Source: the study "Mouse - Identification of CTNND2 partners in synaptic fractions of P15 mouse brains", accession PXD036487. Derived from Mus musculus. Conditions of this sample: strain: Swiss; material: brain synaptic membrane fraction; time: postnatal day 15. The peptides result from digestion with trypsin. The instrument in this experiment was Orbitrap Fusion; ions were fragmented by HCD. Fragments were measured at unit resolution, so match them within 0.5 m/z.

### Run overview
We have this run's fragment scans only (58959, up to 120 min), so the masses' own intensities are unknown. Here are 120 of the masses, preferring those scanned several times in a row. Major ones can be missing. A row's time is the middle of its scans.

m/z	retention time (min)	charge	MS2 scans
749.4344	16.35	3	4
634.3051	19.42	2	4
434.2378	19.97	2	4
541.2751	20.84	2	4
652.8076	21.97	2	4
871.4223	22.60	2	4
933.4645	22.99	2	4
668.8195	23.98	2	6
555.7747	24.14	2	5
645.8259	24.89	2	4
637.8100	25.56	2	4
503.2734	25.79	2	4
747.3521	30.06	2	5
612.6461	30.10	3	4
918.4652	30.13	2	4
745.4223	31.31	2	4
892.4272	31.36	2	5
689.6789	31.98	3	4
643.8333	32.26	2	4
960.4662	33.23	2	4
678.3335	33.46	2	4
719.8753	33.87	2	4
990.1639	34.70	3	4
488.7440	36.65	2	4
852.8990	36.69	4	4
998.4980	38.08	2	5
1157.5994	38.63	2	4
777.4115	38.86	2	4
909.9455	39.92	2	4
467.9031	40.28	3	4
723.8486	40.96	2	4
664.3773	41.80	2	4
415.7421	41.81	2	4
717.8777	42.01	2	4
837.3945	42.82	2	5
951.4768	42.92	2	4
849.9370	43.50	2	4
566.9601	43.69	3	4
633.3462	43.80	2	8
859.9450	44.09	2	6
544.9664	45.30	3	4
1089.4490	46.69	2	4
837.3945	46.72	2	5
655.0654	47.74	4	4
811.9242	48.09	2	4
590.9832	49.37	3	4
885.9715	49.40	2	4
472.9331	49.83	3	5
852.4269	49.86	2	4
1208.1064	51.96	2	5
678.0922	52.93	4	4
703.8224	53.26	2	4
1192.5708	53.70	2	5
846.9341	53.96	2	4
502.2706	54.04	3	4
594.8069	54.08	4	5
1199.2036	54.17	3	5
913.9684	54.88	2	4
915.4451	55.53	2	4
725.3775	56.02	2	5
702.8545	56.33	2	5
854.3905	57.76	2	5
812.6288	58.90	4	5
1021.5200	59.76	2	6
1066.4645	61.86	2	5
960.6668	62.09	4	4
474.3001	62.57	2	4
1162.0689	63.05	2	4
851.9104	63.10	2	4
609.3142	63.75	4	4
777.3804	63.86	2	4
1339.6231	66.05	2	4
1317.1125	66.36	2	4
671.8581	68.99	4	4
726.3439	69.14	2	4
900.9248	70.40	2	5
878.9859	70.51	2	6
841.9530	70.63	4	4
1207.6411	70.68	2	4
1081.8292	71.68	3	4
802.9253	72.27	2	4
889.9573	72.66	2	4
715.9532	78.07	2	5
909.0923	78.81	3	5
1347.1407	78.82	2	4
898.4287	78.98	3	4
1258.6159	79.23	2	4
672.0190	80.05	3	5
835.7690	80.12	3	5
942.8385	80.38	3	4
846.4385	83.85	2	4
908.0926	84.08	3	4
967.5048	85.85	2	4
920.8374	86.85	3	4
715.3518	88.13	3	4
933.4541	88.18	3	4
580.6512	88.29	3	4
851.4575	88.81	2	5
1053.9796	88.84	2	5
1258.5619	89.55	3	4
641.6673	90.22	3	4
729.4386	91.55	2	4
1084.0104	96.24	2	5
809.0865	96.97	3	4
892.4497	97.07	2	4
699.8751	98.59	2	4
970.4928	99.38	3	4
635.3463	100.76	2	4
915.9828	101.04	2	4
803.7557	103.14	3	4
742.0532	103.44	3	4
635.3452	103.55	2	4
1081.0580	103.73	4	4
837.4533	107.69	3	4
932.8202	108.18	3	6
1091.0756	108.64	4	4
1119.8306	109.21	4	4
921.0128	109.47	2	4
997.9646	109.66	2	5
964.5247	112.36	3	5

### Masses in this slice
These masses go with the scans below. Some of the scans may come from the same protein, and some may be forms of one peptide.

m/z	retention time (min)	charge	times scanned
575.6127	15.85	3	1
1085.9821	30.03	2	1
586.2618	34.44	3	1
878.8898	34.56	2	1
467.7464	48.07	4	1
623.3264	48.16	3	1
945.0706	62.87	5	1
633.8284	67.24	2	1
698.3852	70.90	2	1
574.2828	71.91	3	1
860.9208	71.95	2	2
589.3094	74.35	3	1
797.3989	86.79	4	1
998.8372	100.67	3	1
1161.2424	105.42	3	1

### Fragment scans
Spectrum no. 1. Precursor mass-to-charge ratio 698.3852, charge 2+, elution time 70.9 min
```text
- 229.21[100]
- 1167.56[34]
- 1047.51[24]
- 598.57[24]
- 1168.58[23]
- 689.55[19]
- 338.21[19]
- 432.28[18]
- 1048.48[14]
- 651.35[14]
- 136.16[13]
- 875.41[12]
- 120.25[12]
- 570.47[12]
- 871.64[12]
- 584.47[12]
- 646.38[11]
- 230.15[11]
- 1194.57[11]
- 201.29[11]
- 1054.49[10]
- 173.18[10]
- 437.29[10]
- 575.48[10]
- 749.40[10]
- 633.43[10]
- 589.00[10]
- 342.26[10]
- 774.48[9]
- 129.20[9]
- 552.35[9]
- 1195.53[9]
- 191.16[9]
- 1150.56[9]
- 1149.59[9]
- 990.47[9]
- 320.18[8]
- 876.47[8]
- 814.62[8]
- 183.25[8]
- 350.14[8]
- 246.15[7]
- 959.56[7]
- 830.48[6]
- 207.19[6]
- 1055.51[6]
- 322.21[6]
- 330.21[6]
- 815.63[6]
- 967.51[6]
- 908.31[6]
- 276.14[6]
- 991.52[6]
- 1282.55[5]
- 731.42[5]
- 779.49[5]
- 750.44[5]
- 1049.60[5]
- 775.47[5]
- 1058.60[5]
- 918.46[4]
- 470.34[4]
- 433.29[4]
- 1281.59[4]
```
Peak labels: 229.21 [y2 +PI]; 342.26 [y3 +L]; 470.34 [y4 +Q]; 959.56 [y8]; 1058.60 [y9 +V]; 598.57 [y10++ +H]; 338.21 [b3 +EAH]; 437.29 [b4 +V]; 552.35 [b5 +D]; 651.35 [b6 +V]; 779.49 [b7 +K]; 1054.49 [b9 +FQ]; 1167.56 [b10 +L]; 584.47 [b10++]; 183.25 [b2-H2O]; 320.18 [b3-H2O]; 1149.59 [b10-H2O]; 1150.56 [b10-NH3]; 173.18 [a2]; 689.55 [parent-H2O++]; 120.25 [Imm-F]; 1055.51 [b9 isotope]; 1168.58 [b10 isotope]
Matches:
1) EAHVDVKFQLPI | confident
From: Succinate--CoA ligase [ADP-forming] subunit beta, mitochondrial (Sucla2, Q9Z2I9)

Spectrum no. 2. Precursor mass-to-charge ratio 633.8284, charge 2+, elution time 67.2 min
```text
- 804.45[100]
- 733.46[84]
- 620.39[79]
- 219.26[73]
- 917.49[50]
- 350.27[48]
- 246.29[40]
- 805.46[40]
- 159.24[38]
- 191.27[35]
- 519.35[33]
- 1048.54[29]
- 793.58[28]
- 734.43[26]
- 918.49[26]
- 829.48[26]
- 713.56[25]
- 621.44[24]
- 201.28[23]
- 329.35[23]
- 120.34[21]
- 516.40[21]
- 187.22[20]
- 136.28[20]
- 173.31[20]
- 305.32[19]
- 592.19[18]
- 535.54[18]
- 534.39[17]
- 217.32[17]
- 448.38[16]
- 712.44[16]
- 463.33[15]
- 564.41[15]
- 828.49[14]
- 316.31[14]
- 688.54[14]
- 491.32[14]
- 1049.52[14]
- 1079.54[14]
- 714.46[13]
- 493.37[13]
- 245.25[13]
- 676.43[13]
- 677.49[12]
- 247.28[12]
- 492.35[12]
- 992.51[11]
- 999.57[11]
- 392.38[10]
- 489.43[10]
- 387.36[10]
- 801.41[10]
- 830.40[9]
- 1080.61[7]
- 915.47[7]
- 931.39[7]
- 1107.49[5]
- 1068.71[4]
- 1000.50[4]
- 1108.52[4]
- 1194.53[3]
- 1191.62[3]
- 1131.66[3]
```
Peak labels: 246.29 [y2 +AR]; 448.38 [y4 +SD]; 519.35 [y5 +A]; 620.39 [y6 +T]; 733.46 [y7 +L]; 804.45 [y8 +A]; 917.49 [y9 +L]; 1048.54 [y10 +M]; 219.26 [b2 +AF]; 350.27 [b3 +M]; 463.33 [b4 +L]; 534.39 [b5 +A]; 201.28 [b2-H2O]; 516.40 [b5-H2O]; 191.27 [a2]; 621.44 [y6 isotope]; 734.43 [y7 isotope]; 805.46 [y8 isotope]; 918.49 [y9 isotope]; 1049.52 [y10 isotope]
Matches:
1) AFMLALTASDAR | confident
From: EP300 interacting inhibitor of differentiation 2B (Eid2b, E9Q2Y0)

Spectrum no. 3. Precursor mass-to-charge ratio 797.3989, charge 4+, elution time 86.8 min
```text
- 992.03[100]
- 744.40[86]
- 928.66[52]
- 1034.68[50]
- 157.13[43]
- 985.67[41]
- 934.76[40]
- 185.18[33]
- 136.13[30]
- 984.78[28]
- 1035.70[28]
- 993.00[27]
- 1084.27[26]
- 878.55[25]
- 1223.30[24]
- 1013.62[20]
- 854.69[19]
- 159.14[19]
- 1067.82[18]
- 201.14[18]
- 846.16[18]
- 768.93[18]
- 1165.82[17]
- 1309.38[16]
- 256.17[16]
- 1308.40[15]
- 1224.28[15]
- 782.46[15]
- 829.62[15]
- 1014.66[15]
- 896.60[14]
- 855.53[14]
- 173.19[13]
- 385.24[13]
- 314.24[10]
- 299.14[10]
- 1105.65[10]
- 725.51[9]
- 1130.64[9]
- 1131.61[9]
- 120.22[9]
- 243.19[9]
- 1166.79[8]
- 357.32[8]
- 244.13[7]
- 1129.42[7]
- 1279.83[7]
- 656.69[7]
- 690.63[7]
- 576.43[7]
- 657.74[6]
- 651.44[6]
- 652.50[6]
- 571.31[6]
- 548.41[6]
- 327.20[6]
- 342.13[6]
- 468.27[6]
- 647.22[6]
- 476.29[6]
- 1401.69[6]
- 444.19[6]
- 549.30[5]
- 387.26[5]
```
Peak labels: 468.27 [y4]; 299.14 [y5++ +E]; 725.51 [y7 +GA]; 782.46 [y8 +G]; 1067.82 [y11 +VAD]; 928.66 [y18++]; 1034.68 [y20++ +VL]; 1084.27 [y21++ +V]; 1165.82 [y22++ +Y]; 1223.30 [y23++ +D]; 1279.83 [y24++ +L]; 1308.40 [y25++ +G]; 934.76 [y26+++ +W]; 185.18 [b2 +AI]; 256.17 [b3 +A]; 385.24 [b4 +E]; 571.31 [b5 +W]; 201.14 [y2-NH3]; 314.24 [y3-NH3]; 157.13 [a2]; 357.32 [a4]; 136.13 [Imm-Y]; 159.14 [Imm-W]
Matches:
1) AIAEWGLDYVVLTSVDRDDVADGGAEHIAK with an M+1 precursor | fairly confident
From: Lipoyl synthase, mitochondrial (Lias, Q99M04)

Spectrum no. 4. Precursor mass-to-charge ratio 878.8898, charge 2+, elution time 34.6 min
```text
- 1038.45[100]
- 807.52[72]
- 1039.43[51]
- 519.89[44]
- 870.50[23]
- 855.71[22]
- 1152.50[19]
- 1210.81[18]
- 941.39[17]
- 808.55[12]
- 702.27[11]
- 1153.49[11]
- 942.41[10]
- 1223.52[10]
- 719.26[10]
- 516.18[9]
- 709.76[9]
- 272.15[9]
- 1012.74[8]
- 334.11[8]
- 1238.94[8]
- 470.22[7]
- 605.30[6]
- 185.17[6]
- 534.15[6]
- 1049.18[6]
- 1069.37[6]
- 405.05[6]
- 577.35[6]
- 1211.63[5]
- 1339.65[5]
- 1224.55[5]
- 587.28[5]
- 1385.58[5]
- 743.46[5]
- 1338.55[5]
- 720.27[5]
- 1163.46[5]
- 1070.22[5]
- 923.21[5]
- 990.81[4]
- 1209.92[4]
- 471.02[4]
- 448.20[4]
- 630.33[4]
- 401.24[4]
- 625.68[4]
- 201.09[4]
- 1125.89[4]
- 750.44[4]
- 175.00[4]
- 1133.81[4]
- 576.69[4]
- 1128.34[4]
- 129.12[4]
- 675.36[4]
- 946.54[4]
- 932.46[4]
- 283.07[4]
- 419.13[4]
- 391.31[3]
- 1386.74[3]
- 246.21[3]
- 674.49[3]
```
Peak labels: 175.00 [y1 +R]; 246.21 [y2 +A]; 470.22 [y4 +SH]; 941.39 [y8]; 1038.45 [y9 +P]; 519.89 [y9++]; 1152.50 [y10 +N]; 576.69 [y10++]; 1223.52 [y11 +A]; 1338.55 [y12 +D]; 743.46 [y13++ +F]; 201.09 [b2 +EA]; 272.15 [b3 +A]; 419.13 [b4 +F]; 534.15 [b5 +D]; 605.30 [b6 +A]; 719.26 [b7 +N]; 401.24 [b4-H2O]; 516.18 [b5-H2O]; 587.28 [b6-H2O]; 702.27 [b7-NH3]; 391.31 [a4]; 720.27 [b7 isotope]; 942.41 [y8 isotope]; 1039.43 [y9 isotope]; 1153.49 [y10 isotope]; 1224.55 [y11 isotope]
Matches:
1) EAAFDANPPQMDSHAR | confident
From: EP300 interacting inhibitor of differentiation 2B (Eid2b, E9Q2Y0)

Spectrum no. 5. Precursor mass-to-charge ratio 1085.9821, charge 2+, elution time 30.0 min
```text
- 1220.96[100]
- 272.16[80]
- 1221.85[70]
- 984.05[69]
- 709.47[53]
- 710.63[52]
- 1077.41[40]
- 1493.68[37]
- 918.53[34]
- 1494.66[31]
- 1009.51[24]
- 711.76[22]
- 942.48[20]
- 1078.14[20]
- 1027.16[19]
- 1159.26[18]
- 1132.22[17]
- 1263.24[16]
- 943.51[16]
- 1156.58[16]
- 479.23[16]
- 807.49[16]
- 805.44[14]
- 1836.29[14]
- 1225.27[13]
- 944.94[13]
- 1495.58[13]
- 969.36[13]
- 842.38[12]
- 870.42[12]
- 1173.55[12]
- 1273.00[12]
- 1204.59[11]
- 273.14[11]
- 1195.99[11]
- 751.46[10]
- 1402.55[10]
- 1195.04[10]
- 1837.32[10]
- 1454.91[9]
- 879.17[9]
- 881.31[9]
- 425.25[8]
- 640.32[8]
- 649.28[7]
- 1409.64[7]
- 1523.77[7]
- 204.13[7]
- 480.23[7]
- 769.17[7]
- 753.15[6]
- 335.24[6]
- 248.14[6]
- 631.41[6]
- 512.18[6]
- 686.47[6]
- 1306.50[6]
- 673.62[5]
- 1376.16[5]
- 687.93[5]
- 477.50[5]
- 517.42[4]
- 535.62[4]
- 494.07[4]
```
Peak labels: 248.14 [y2 +TK]; 335.24 [y3 +S]; 479.23 [y5 +GS]; 649.28 [y7 +GI]; 535.62 [y11++]; 1156.58 [y12 +S]; 1402.55 [y14 +MD]; 942.48 [y18++]; 425.25 [b4]; 512.18 [b5 +S]; 640.32 [b6 +Q]; 769.17 [b7 +E]; 1159.26 [b11]; 631.41 [y7-H2O]; 984.05 [y19-H2O++]; 494.07 [b5-H2O]; 480.23 [y5 isotope]
Matches:
1) VSTHSQEMDSGAEYGIGSSTK | confident
From: Traf2 and NCK-interacting protein kinase (Tnik, P83510)

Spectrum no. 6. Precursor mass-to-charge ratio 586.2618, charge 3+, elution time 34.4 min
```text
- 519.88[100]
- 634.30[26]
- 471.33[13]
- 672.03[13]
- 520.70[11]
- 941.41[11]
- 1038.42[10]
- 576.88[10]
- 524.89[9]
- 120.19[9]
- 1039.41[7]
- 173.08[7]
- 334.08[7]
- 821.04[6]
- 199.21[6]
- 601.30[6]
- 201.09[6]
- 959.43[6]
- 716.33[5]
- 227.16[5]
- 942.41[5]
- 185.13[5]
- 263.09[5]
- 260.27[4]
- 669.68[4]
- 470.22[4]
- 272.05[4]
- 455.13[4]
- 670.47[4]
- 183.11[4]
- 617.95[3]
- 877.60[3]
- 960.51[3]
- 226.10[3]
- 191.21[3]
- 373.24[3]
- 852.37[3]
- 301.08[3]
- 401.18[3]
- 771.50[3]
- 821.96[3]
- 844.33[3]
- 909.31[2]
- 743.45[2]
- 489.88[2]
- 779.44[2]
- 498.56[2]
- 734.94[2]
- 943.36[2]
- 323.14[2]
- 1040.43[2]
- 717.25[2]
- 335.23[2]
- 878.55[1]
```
Same neutral mass as scan 4, in a different charge state and at about the same time. The peaks in common include that scan's b2, b3, y4, y8, y9, y9++, y10++ and y13++.
Peak labels: 470.22 [y4]; 716.33 [y6 +MD]; 844.33 [y7 +Q]; 941.41 [y8 +P]; 471.33 [y8++]; 1038.42 [y9 +P]; 519.88 [y9++]; 576.88 [y10++ +N]; 743.45 [y13++ +FDA]; 201.09 [b2 +EA]; 272.05 [b3 +A]; 183.11 [b2-H2O]; 401.18 [b4-H2O]; 173.08 [a2]; 120.19 [Imm-F]; 717.25 [y6 isotope]; 942.41 [y8 isotope]; 1039.41 [y9 isotope]
Matches:
1) EAAFDANPPQMDSHAR | confident
From: EP300 interacting inhibitor of differentiation 2B (Eid2b, E9Q2Y0)

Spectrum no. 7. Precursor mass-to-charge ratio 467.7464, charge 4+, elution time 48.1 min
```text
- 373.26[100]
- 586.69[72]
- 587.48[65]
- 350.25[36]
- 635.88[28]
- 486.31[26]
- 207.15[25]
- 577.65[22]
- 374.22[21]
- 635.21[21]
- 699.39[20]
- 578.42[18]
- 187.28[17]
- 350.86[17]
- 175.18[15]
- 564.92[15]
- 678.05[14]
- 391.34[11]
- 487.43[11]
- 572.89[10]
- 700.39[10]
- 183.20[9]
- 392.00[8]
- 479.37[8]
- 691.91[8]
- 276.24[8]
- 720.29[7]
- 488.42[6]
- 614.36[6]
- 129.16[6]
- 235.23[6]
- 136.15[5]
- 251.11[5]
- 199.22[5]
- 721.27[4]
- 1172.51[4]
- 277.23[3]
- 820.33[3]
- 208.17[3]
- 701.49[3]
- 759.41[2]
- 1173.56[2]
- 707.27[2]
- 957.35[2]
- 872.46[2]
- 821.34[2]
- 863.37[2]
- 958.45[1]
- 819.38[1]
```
Peak labels: 175.18 [y1 +R]; 276.24 [y2 +T]; 373.26 [y3 +P]; 187.28 [y3++]; 486.31 [y4 +I]; 350.25 [y9+++]; 707.27 [b5]; 820.33 [b6 +L]; 957.35 [b7 +H]; 479.37 [b7++]; 1172.51 [b9 +TN]; 586.69 [b9++]; 635.21 [b10++ +P]; 691.91 [b11++ +L]; 577.65 [b9-H2O++]; 251.11 [a2]; 136.15 [Imm-Y]; 374.22 [y3 isotope]; 487.43 [y4 isotope]; 821.34 [b6 isotope]; 958.45 [b7 isotope]; 1173.56 [b9 isotope]
Matches:
1) MFQHYLHTNPLIPTR | confident
From: EP300 interacting inhibitor of differentiation 2B (Eid2b, E9Q2Y0)

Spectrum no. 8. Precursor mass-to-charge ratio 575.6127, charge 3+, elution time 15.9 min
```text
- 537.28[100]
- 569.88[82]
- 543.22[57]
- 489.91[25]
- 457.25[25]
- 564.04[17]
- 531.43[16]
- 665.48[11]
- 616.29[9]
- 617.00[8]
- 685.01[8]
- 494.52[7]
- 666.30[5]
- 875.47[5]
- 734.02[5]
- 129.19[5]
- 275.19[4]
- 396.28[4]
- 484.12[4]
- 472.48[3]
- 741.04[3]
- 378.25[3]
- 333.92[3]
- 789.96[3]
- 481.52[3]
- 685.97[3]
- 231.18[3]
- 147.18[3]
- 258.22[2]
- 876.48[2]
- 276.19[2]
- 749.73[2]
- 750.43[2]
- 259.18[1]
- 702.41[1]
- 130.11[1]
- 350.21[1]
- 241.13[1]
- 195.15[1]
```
Peak labels: 147.18 [y1 +K]; 275.19 [y2 +Q]; 494.52 [y9++]; 665.48 [y12++ +NDI]; 734.02 [y13++ +H]; 489.91 [y13+++]; 396.28 [b3 +EEH]; 258.22 [y2-NH3]; 616.29 [y5-NH3]; 378.25 [b3-H2O]; 231.18 [a2]; 569.88 [parent-H2O+++]
Matches:
1) EEHNDILAVADWGQK | fairly confident
From: Intraflagellar transport protein 122 homolog (Ift122, Q6NWV3)

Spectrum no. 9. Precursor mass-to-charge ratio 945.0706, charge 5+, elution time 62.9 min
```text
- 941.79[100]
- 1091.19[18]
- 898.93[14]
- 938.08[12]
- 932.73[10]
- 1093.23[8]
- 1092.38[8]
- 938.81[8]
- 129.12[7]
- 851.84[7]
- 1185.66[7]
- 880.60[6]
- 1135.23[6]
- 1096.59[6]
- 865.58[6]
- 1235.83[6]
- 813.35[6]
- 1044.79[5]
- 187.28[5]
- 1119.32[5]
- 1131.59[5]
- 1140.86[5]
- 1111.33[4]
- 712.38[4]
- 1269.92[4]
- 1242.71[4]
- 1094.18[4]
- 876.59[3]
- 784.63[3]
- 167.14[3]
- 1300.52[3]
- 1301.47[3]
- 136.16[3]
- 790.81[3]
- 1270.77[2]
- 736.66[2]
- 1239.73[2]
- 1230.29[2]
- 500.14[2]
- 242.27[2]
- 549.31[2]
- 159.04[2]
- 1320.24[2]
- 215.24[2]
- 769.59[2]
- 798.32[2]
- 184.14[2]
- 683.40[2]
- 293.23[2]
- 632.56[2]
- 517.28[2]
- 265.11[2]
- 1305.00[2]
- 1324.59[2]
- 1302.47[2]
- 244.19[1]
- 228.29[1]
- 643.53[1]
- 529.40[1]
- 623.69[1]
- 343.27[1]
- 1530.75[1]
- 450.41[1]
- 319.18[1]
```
Peak labels: no assignments
Matches: unassigned

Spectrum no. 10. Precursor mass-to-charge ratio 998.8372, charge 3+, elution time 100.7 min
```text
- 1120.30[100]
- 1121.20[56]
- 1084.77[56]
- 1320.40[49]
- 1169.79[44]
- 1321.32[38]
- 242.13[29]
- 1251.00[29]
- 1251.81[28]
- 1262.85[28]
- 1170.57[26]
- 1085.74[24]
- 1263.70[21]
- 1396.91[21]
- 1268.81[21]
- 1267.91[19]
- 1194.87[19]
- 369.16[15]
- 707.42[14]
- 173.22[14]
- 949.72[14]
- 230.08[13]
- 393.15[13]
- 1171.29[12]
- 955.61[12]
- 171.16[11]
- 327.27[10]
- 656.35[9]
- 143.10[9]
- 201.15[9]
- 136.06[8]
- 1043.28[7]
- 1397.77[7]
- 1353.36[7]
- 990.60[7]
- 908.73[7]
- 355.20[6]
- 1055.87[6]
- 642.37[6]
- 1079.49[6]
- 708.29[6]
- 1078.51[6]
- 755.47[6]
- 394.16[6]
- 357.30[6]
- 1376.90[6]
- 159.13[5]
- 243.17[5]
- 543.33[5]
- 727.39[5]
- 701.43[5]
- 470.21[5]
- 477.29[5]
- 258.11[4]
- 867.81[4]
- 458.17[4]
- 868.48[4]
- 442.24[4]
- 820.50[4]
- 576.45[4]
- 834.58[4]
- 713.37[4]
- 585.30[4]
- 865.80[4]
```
Peak labels: 477.29 [y4]; 576.45 [y5 +V]; 867.81 [y15++]; 949.72 [y16++ +Y]; 1055.87 [y18++ +NV]; 1084.77 [y19++ +G]; 1120.30 [y20++ +A]; 1169.79 [y21++ +V]; 1262.85 [y22++ +W]; 1320.40 [y23++ +D]; 1376.90 [y24++ +I]; 171.16 [b2 +GI]; 242.13 [b3 +A]; 355.20 [b4 +I]; 470.21 [b5 +D]; 656.35 [b6 +W]; 755.47 [b7 +V]; 1078.51 [b11-H2O]; 143.10 [a2]; 327.27 [a4]; 727.39 [a7]; 136.06 [Imm-Y]; 159.13 [Imm-W]
Matches:
1) GIAIDWVAGNVYWTDSGRDVIEVAQMK with an M+1 precursor | fairly confident
From: Prolow-density lipoprotein receptor-related protein 1 (Lrp1, Q91ZX7)

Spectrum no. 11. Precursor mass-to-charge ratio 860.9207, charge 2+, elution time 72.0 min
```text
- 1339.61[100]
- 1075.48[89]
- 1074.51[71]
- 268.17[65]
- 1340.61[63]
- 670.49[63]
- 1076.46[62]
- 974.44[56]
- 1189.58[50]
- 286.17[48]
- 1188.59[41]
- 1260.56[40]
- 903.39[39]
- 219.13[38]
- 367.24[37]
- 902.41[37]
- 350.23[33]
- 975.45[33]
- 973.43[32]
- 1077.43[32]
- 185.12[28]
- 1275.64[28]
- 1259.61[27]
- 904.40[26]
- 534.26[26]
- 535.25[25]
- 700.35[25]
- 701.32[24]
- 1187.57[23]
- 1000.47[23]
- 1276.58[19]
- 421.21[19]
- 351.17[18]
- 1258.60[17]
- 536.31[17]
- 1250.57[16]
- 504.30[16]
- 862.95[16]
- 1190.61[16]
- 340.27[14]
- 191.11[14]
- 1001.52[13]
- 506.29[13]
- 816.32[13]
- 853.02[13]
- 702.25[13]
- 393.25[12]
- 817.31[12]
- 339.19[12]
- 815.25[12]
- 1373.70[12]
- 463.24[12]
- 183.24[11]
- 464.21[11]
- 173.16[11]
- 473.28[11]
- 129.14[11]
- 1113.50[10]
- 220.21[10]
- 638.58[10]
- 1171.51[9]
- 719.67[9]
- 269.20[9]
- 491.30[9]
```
Compared with scan 2, the neutral mass is about 454.18 Da heavier. The peaks in common include that scan's b2, b3, b4 and b5. Shifted by that mass: that scan's y2 to 700.35 (y7 here), y4 to 902.41 (y9 here), y5 to 973.43 (y10 here), y6 to 1074.51 (y11 here), y7 to 1187.57 (y12 here).
Peak labels: 473.28 [y5]; 700.35 [y7 +AR]; 815.25 [y8 +D]; 902.41 [y9 +S]; 973.43 [y10 +A]; 1074.51 [y11 +T]; 1187.57 [y12 +L]; 1258.60 [y13 +A]; 219.13 [b2 +AF]; 350.23 [b3 +M]; 463.24 [b4 +L]; 534.26 [b5 +A]; 191.11 [a2]; 506.29 [a5]
Matches:
1) AFMLALTASDARGPNAD | confident
From: EP300 interacting inhibitor of differentiation 2B (Eid2b, E9Q2Y0)

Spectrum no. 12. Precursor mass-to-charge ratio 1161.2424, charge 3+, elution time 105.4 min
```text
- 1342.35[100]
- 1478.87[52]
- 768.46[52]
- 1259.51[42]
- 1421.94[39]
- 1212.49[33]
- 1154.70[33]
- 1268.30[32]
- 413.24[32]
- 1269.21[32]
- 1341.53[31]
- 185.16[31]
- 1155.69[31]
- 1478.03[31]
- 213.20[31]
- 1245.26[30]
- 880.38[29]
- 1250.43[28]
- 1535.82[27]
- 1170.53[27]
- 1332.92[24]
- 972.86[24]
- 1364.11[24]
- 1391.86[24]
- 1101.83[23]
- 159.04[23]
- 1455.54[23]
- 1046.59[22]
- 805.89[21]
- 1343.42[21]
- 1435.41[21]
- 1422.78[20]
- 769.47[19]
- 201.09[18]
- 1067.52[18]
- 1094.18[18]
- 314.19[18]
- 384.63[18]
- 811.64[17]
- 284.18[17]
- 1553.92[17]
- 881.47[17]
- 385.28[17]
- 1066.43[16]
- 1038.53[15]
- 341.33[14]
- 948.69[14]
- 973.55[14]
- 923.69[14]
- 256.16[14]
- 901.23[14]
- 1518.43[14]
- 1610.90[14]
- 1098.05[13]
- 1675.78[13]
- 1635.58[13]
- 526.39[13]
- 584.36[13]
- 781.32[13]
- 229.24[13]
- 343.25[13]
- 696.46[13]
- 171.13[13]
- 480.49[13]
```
Peak labels: 584.36 [y5]; 1610.90 [y15]; 805.89 [y15++]; 1268.30 [y23++]; 1341.53 [y24++ +F]; 1478.03 [y27++ +SSV]; 213.20 [b2 +LV]; 284.18 [b3 +A]; 413.24 [b4 +E]; 526.39 [b5 +I]; 1553.92 [b14]; 1364.11 [b25++]; 781.32 [b8-H2O]; 1535.82 [b14-H2O]; 185.16 [a2]; 256.16 [a3]; 385.28 [a4]
Matches:
1) LVAEISSVFLDCLYTTDPVTQGNQMNGSPKPR with an M+1 precursor | tentative
2) LVAEISSVFLDCLYTTDPVTQGNQMN[Deamidated]GSPKPR | doubtful
From: Sphingosine-1-phosphate lyase 1 (Sgpl1, Q8R0X7), if the peptide is right

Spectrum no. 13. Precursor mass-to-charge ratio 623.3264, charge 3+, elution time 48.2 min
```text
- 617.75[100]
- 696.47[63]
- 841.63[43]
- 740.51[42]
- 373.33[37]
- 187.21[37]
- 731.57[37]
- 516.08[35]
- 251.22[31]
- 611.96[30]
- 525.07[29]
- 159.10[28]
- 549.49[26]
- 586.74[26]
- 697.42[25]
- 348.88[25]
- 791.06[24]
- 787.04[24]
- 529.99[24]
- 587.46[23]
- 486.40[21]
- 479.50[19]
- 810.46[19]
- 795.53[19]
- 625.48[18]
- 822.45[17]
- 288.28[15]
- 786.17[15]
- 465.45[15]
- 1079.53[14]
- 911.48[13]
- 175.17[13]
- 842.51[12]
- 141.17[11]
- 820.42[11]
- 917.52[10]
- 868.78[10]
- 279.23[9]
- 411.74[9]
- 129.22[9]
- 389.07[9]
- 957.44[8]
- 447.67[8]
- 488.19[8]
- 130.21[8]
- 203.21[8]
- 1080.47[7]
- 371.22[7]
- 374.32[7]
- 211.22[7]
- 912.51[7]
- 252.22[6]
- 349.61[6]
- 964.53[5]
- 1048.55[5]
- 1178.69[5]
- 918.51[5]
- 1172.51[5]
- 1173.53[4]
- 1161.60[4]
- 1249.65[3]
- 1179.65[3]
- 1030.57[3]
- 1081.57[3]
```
The same neutral mass as scan 7, in a different charge state and at about the same time. Shared peaks include that scan's b7, b7++, b9, b9++, y1, y3, y3++ and y4.
Peak labels: 175.17 [y1 +R]; 373.33 [y3 +PT]; 187.21 [y3++]; 486.40 [y4 +I]; 696.47 [y6 +PL]; 348.88 [y6++]; 810.46 [y7 +N]; 911.48 [y8 +T]; 1048.55 [y9 +H]; 525.07 [y9++]; 1161.60 [y10 +L]; 731.57 [y12++ +HY]; 488.19 [y12+++]; 795.53 [y13++ +Q]; 279.23 [b2 +MF]; 820.42 [b6]; 957.44 [b7 +H]; 479.50 [b7++]; 529.99 [b8++ +T]; 1172.51 [b9 +N]; 586.74 [b9++]; 516.08 [y9-H2O++]; 389.07 [b3-H2O]; 251.22 [a2]; 617.75 [parent-H2O+++]; 374.32 [y3 isotope]; 697.42 [y6 isotope]; 912.51 [y8 isotope]; 1173.53 [b9 isotope]
Matches:
1) MFQHYLHTNPLIPTR | confident
From: EP300 interacting inhibitor of differentiation 2B (Eid2b, E9Q2Y0)

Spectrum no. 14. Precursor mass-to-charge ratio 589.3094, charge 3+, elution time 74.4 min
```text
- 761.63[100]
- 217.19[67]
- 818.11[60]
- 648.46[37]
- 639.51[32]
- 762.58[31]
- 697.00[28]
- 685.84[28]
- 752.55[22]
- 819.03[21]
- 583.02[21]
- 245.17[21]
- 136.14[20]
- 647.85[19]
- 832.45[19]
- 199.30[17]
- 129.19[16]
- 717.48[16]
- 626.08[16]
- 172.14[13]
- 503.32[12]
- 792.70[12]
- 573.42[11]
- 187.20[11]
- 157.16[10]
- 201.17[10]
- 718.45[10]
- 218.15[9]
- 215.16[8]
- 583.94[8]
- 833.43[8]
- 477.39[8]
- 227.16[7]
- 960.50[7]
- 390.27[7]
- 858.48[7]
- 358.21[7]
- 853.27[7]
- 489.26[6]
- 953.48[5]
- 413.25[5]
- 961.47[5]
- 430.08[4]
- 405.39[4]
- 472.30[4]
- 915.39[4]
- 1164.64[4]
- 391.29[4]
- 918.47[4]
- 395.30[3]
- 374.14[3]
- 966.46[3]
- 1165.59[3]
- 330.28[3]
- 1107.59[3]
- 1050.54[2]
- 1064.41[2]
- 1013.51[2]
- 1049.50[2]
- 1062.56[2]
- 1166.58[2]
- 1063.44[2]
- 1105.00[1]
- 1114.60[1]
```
Peak labels: 390.27 [y3 +QSR]; 503.32 [y4 +L]; 717.48 [y6 +LT]; 832.45 [y7 +D]; 960.50 [y8 +K]; 1107.59 [y9 +F]; 1164.64 [y10 +G]; 583.02 [y10++]; 639.51 [y11++ +L]; 697.00 [y12++ +D]; 761.63 [y13++ +E]; 818.11 [y14++ +L]; 374.14 [b3 +MLE]; 489.26 [b4 +D]; 1049.50 [b9]; 157.16 [y1-H2O]; 227.16 [b2-H2O]; 217.19 [a2]; 718.45 [y6 isotope]; 833.43 [y7 isotope]; 961.47 [y8 isotope]; 1165.59 [y10 isotope]
Matches:
1) MLEDLGFKDLTLQSR | confident
From: RanBP-type and C3HC4-type zinc finger-containing protein 1 (Rbck1, Q9WUB0)

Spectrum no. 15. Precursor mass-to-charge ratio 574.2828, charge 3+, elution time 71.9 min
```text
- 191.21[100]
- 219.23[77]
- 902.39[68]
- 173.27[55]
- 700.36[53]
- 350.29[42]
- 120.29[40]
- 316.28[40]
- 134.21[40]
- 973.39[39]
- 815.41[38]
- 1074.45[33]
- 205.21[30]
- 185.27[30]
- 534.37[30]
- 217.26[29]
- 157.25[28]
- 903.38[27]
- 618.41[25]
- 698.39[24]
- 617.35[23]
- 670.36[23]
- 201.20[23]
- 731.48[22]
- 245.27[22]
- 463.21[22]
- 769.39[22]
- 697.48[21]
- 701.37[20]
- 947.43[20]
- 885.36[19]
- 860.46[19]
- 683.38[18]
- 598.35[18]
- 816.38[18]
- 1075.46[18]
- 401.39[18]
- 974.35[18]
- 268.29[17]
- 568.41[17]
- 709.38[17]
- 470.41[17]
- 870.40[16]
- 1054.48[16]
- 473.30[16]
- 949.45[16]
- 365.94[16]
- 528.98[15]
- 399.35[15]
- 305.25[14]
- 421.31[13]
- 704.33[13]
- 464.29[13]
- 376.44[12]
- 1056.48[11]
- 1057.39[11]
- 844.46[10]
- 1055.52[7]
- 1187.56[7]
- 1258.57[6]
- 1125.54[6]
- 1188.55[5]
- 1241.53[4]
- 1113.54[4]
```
The same neutral mass as scan 11, in a different charge state and at about the same time. The peaks in common include that scan's y5, y7, y8, y9, y10, y11, y12 and y13.
Peak labels: 134.21 [y1 +D]; 205.21 [y2 +A]; 473.30 [y5 +GPN]; 700.36 [y7 +AR]; 815.41 [y8 +D]; 902.39 [y9 +S]; 973.39 [y10 +A]; 1074.45 [y11 +T]; 1187.56 [y12 +L]; 1258.57 [y13 +A]; 219.23 [b2 +AF]; 350.29 [b3 +M]; 463.21 [b4 +L]; 534.37 [b5 +A]; 683.38 [y7-NH3]; 528.98 [y11-H2O++]; 1241.53 [y13-NH3]; 201.20 [b2-H2O]; 401.39 [b8-H2O++]; 191.21 [a2]; 399.35 [y8-H2O++ or y4-NH3]; 568.41 [parent-H2O+++]; 120.29 [Imm-F]; 701.37 [y7 isotope]; 816.38 [y8 isotope]; 903.38 [y9 isotope]; 974.35 [y10 isotope]; 1075.46 [y11 isotope]; 1188.55 [y12 isotope]
Matches:
1) AFMLALTASDARGPNAD | confident
From: EP300 interacting inhibitor of differentiation 2B (Eid2b, E9Q2Y0)

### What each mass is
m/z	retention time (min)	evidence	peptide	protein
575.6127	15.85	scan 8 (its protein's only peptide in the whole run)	EEHNDILAVADWGQK	Ift122 (rests on one peptide)
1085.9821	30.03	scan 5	VSTHSQEMDSGAEYGIGSSTK	Tnik
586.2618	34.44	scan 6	EAAFDANPPQMDSHAR	Eid2b
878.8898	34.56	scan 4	EAAFDANPPQMDSHAR	Eid2b
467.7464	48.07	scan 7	MFQHYLHTNPLIPTR	Eid2b
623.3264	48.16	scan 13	MFQHYLHTNPLIPTR	Eid2b
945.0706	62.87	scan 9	not assigned	-
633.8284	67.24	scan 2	AFMLALTASDAR	Eid2b
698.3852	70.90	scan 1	EAHVDVKFQLPI	Sucla2
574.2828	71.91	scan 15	AFMLALTASDARGPNAD	Eid2b
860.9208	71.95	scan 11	AFMLALTASDARGPNAD	Eid2b
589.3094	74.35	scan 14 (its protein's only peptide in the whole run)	MLEDLGFKDLTLQSR	Rbck1 (rests on one peptide)
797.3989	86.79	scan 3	AIAEWGLDYVVLTSVDRDDVADGGAEHIAK with an M+1 precursor	Lias
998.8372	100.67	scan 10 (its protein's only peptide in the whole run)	GIAIDWVAGNVYWTDSGRDVIEVAQMK with an M+1 precursor	Lrp1 (rests on one peptide)
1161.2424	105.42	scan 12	LVAEISSVFLDCLYTTDPVTQGNQMNGSPKPR with an M+1 precursor (uncertain)	Sgpl1, if the peptide is right

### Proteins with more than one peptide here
- Scans 2, 4, 6, 7, 11, 13 and 15: 4 peptides of EP300 interacting inhibitor of differentiation 2B (Eid2b, E9Q2Y0). These scans cover residues 85-99 and 119-151 of its 151 residues.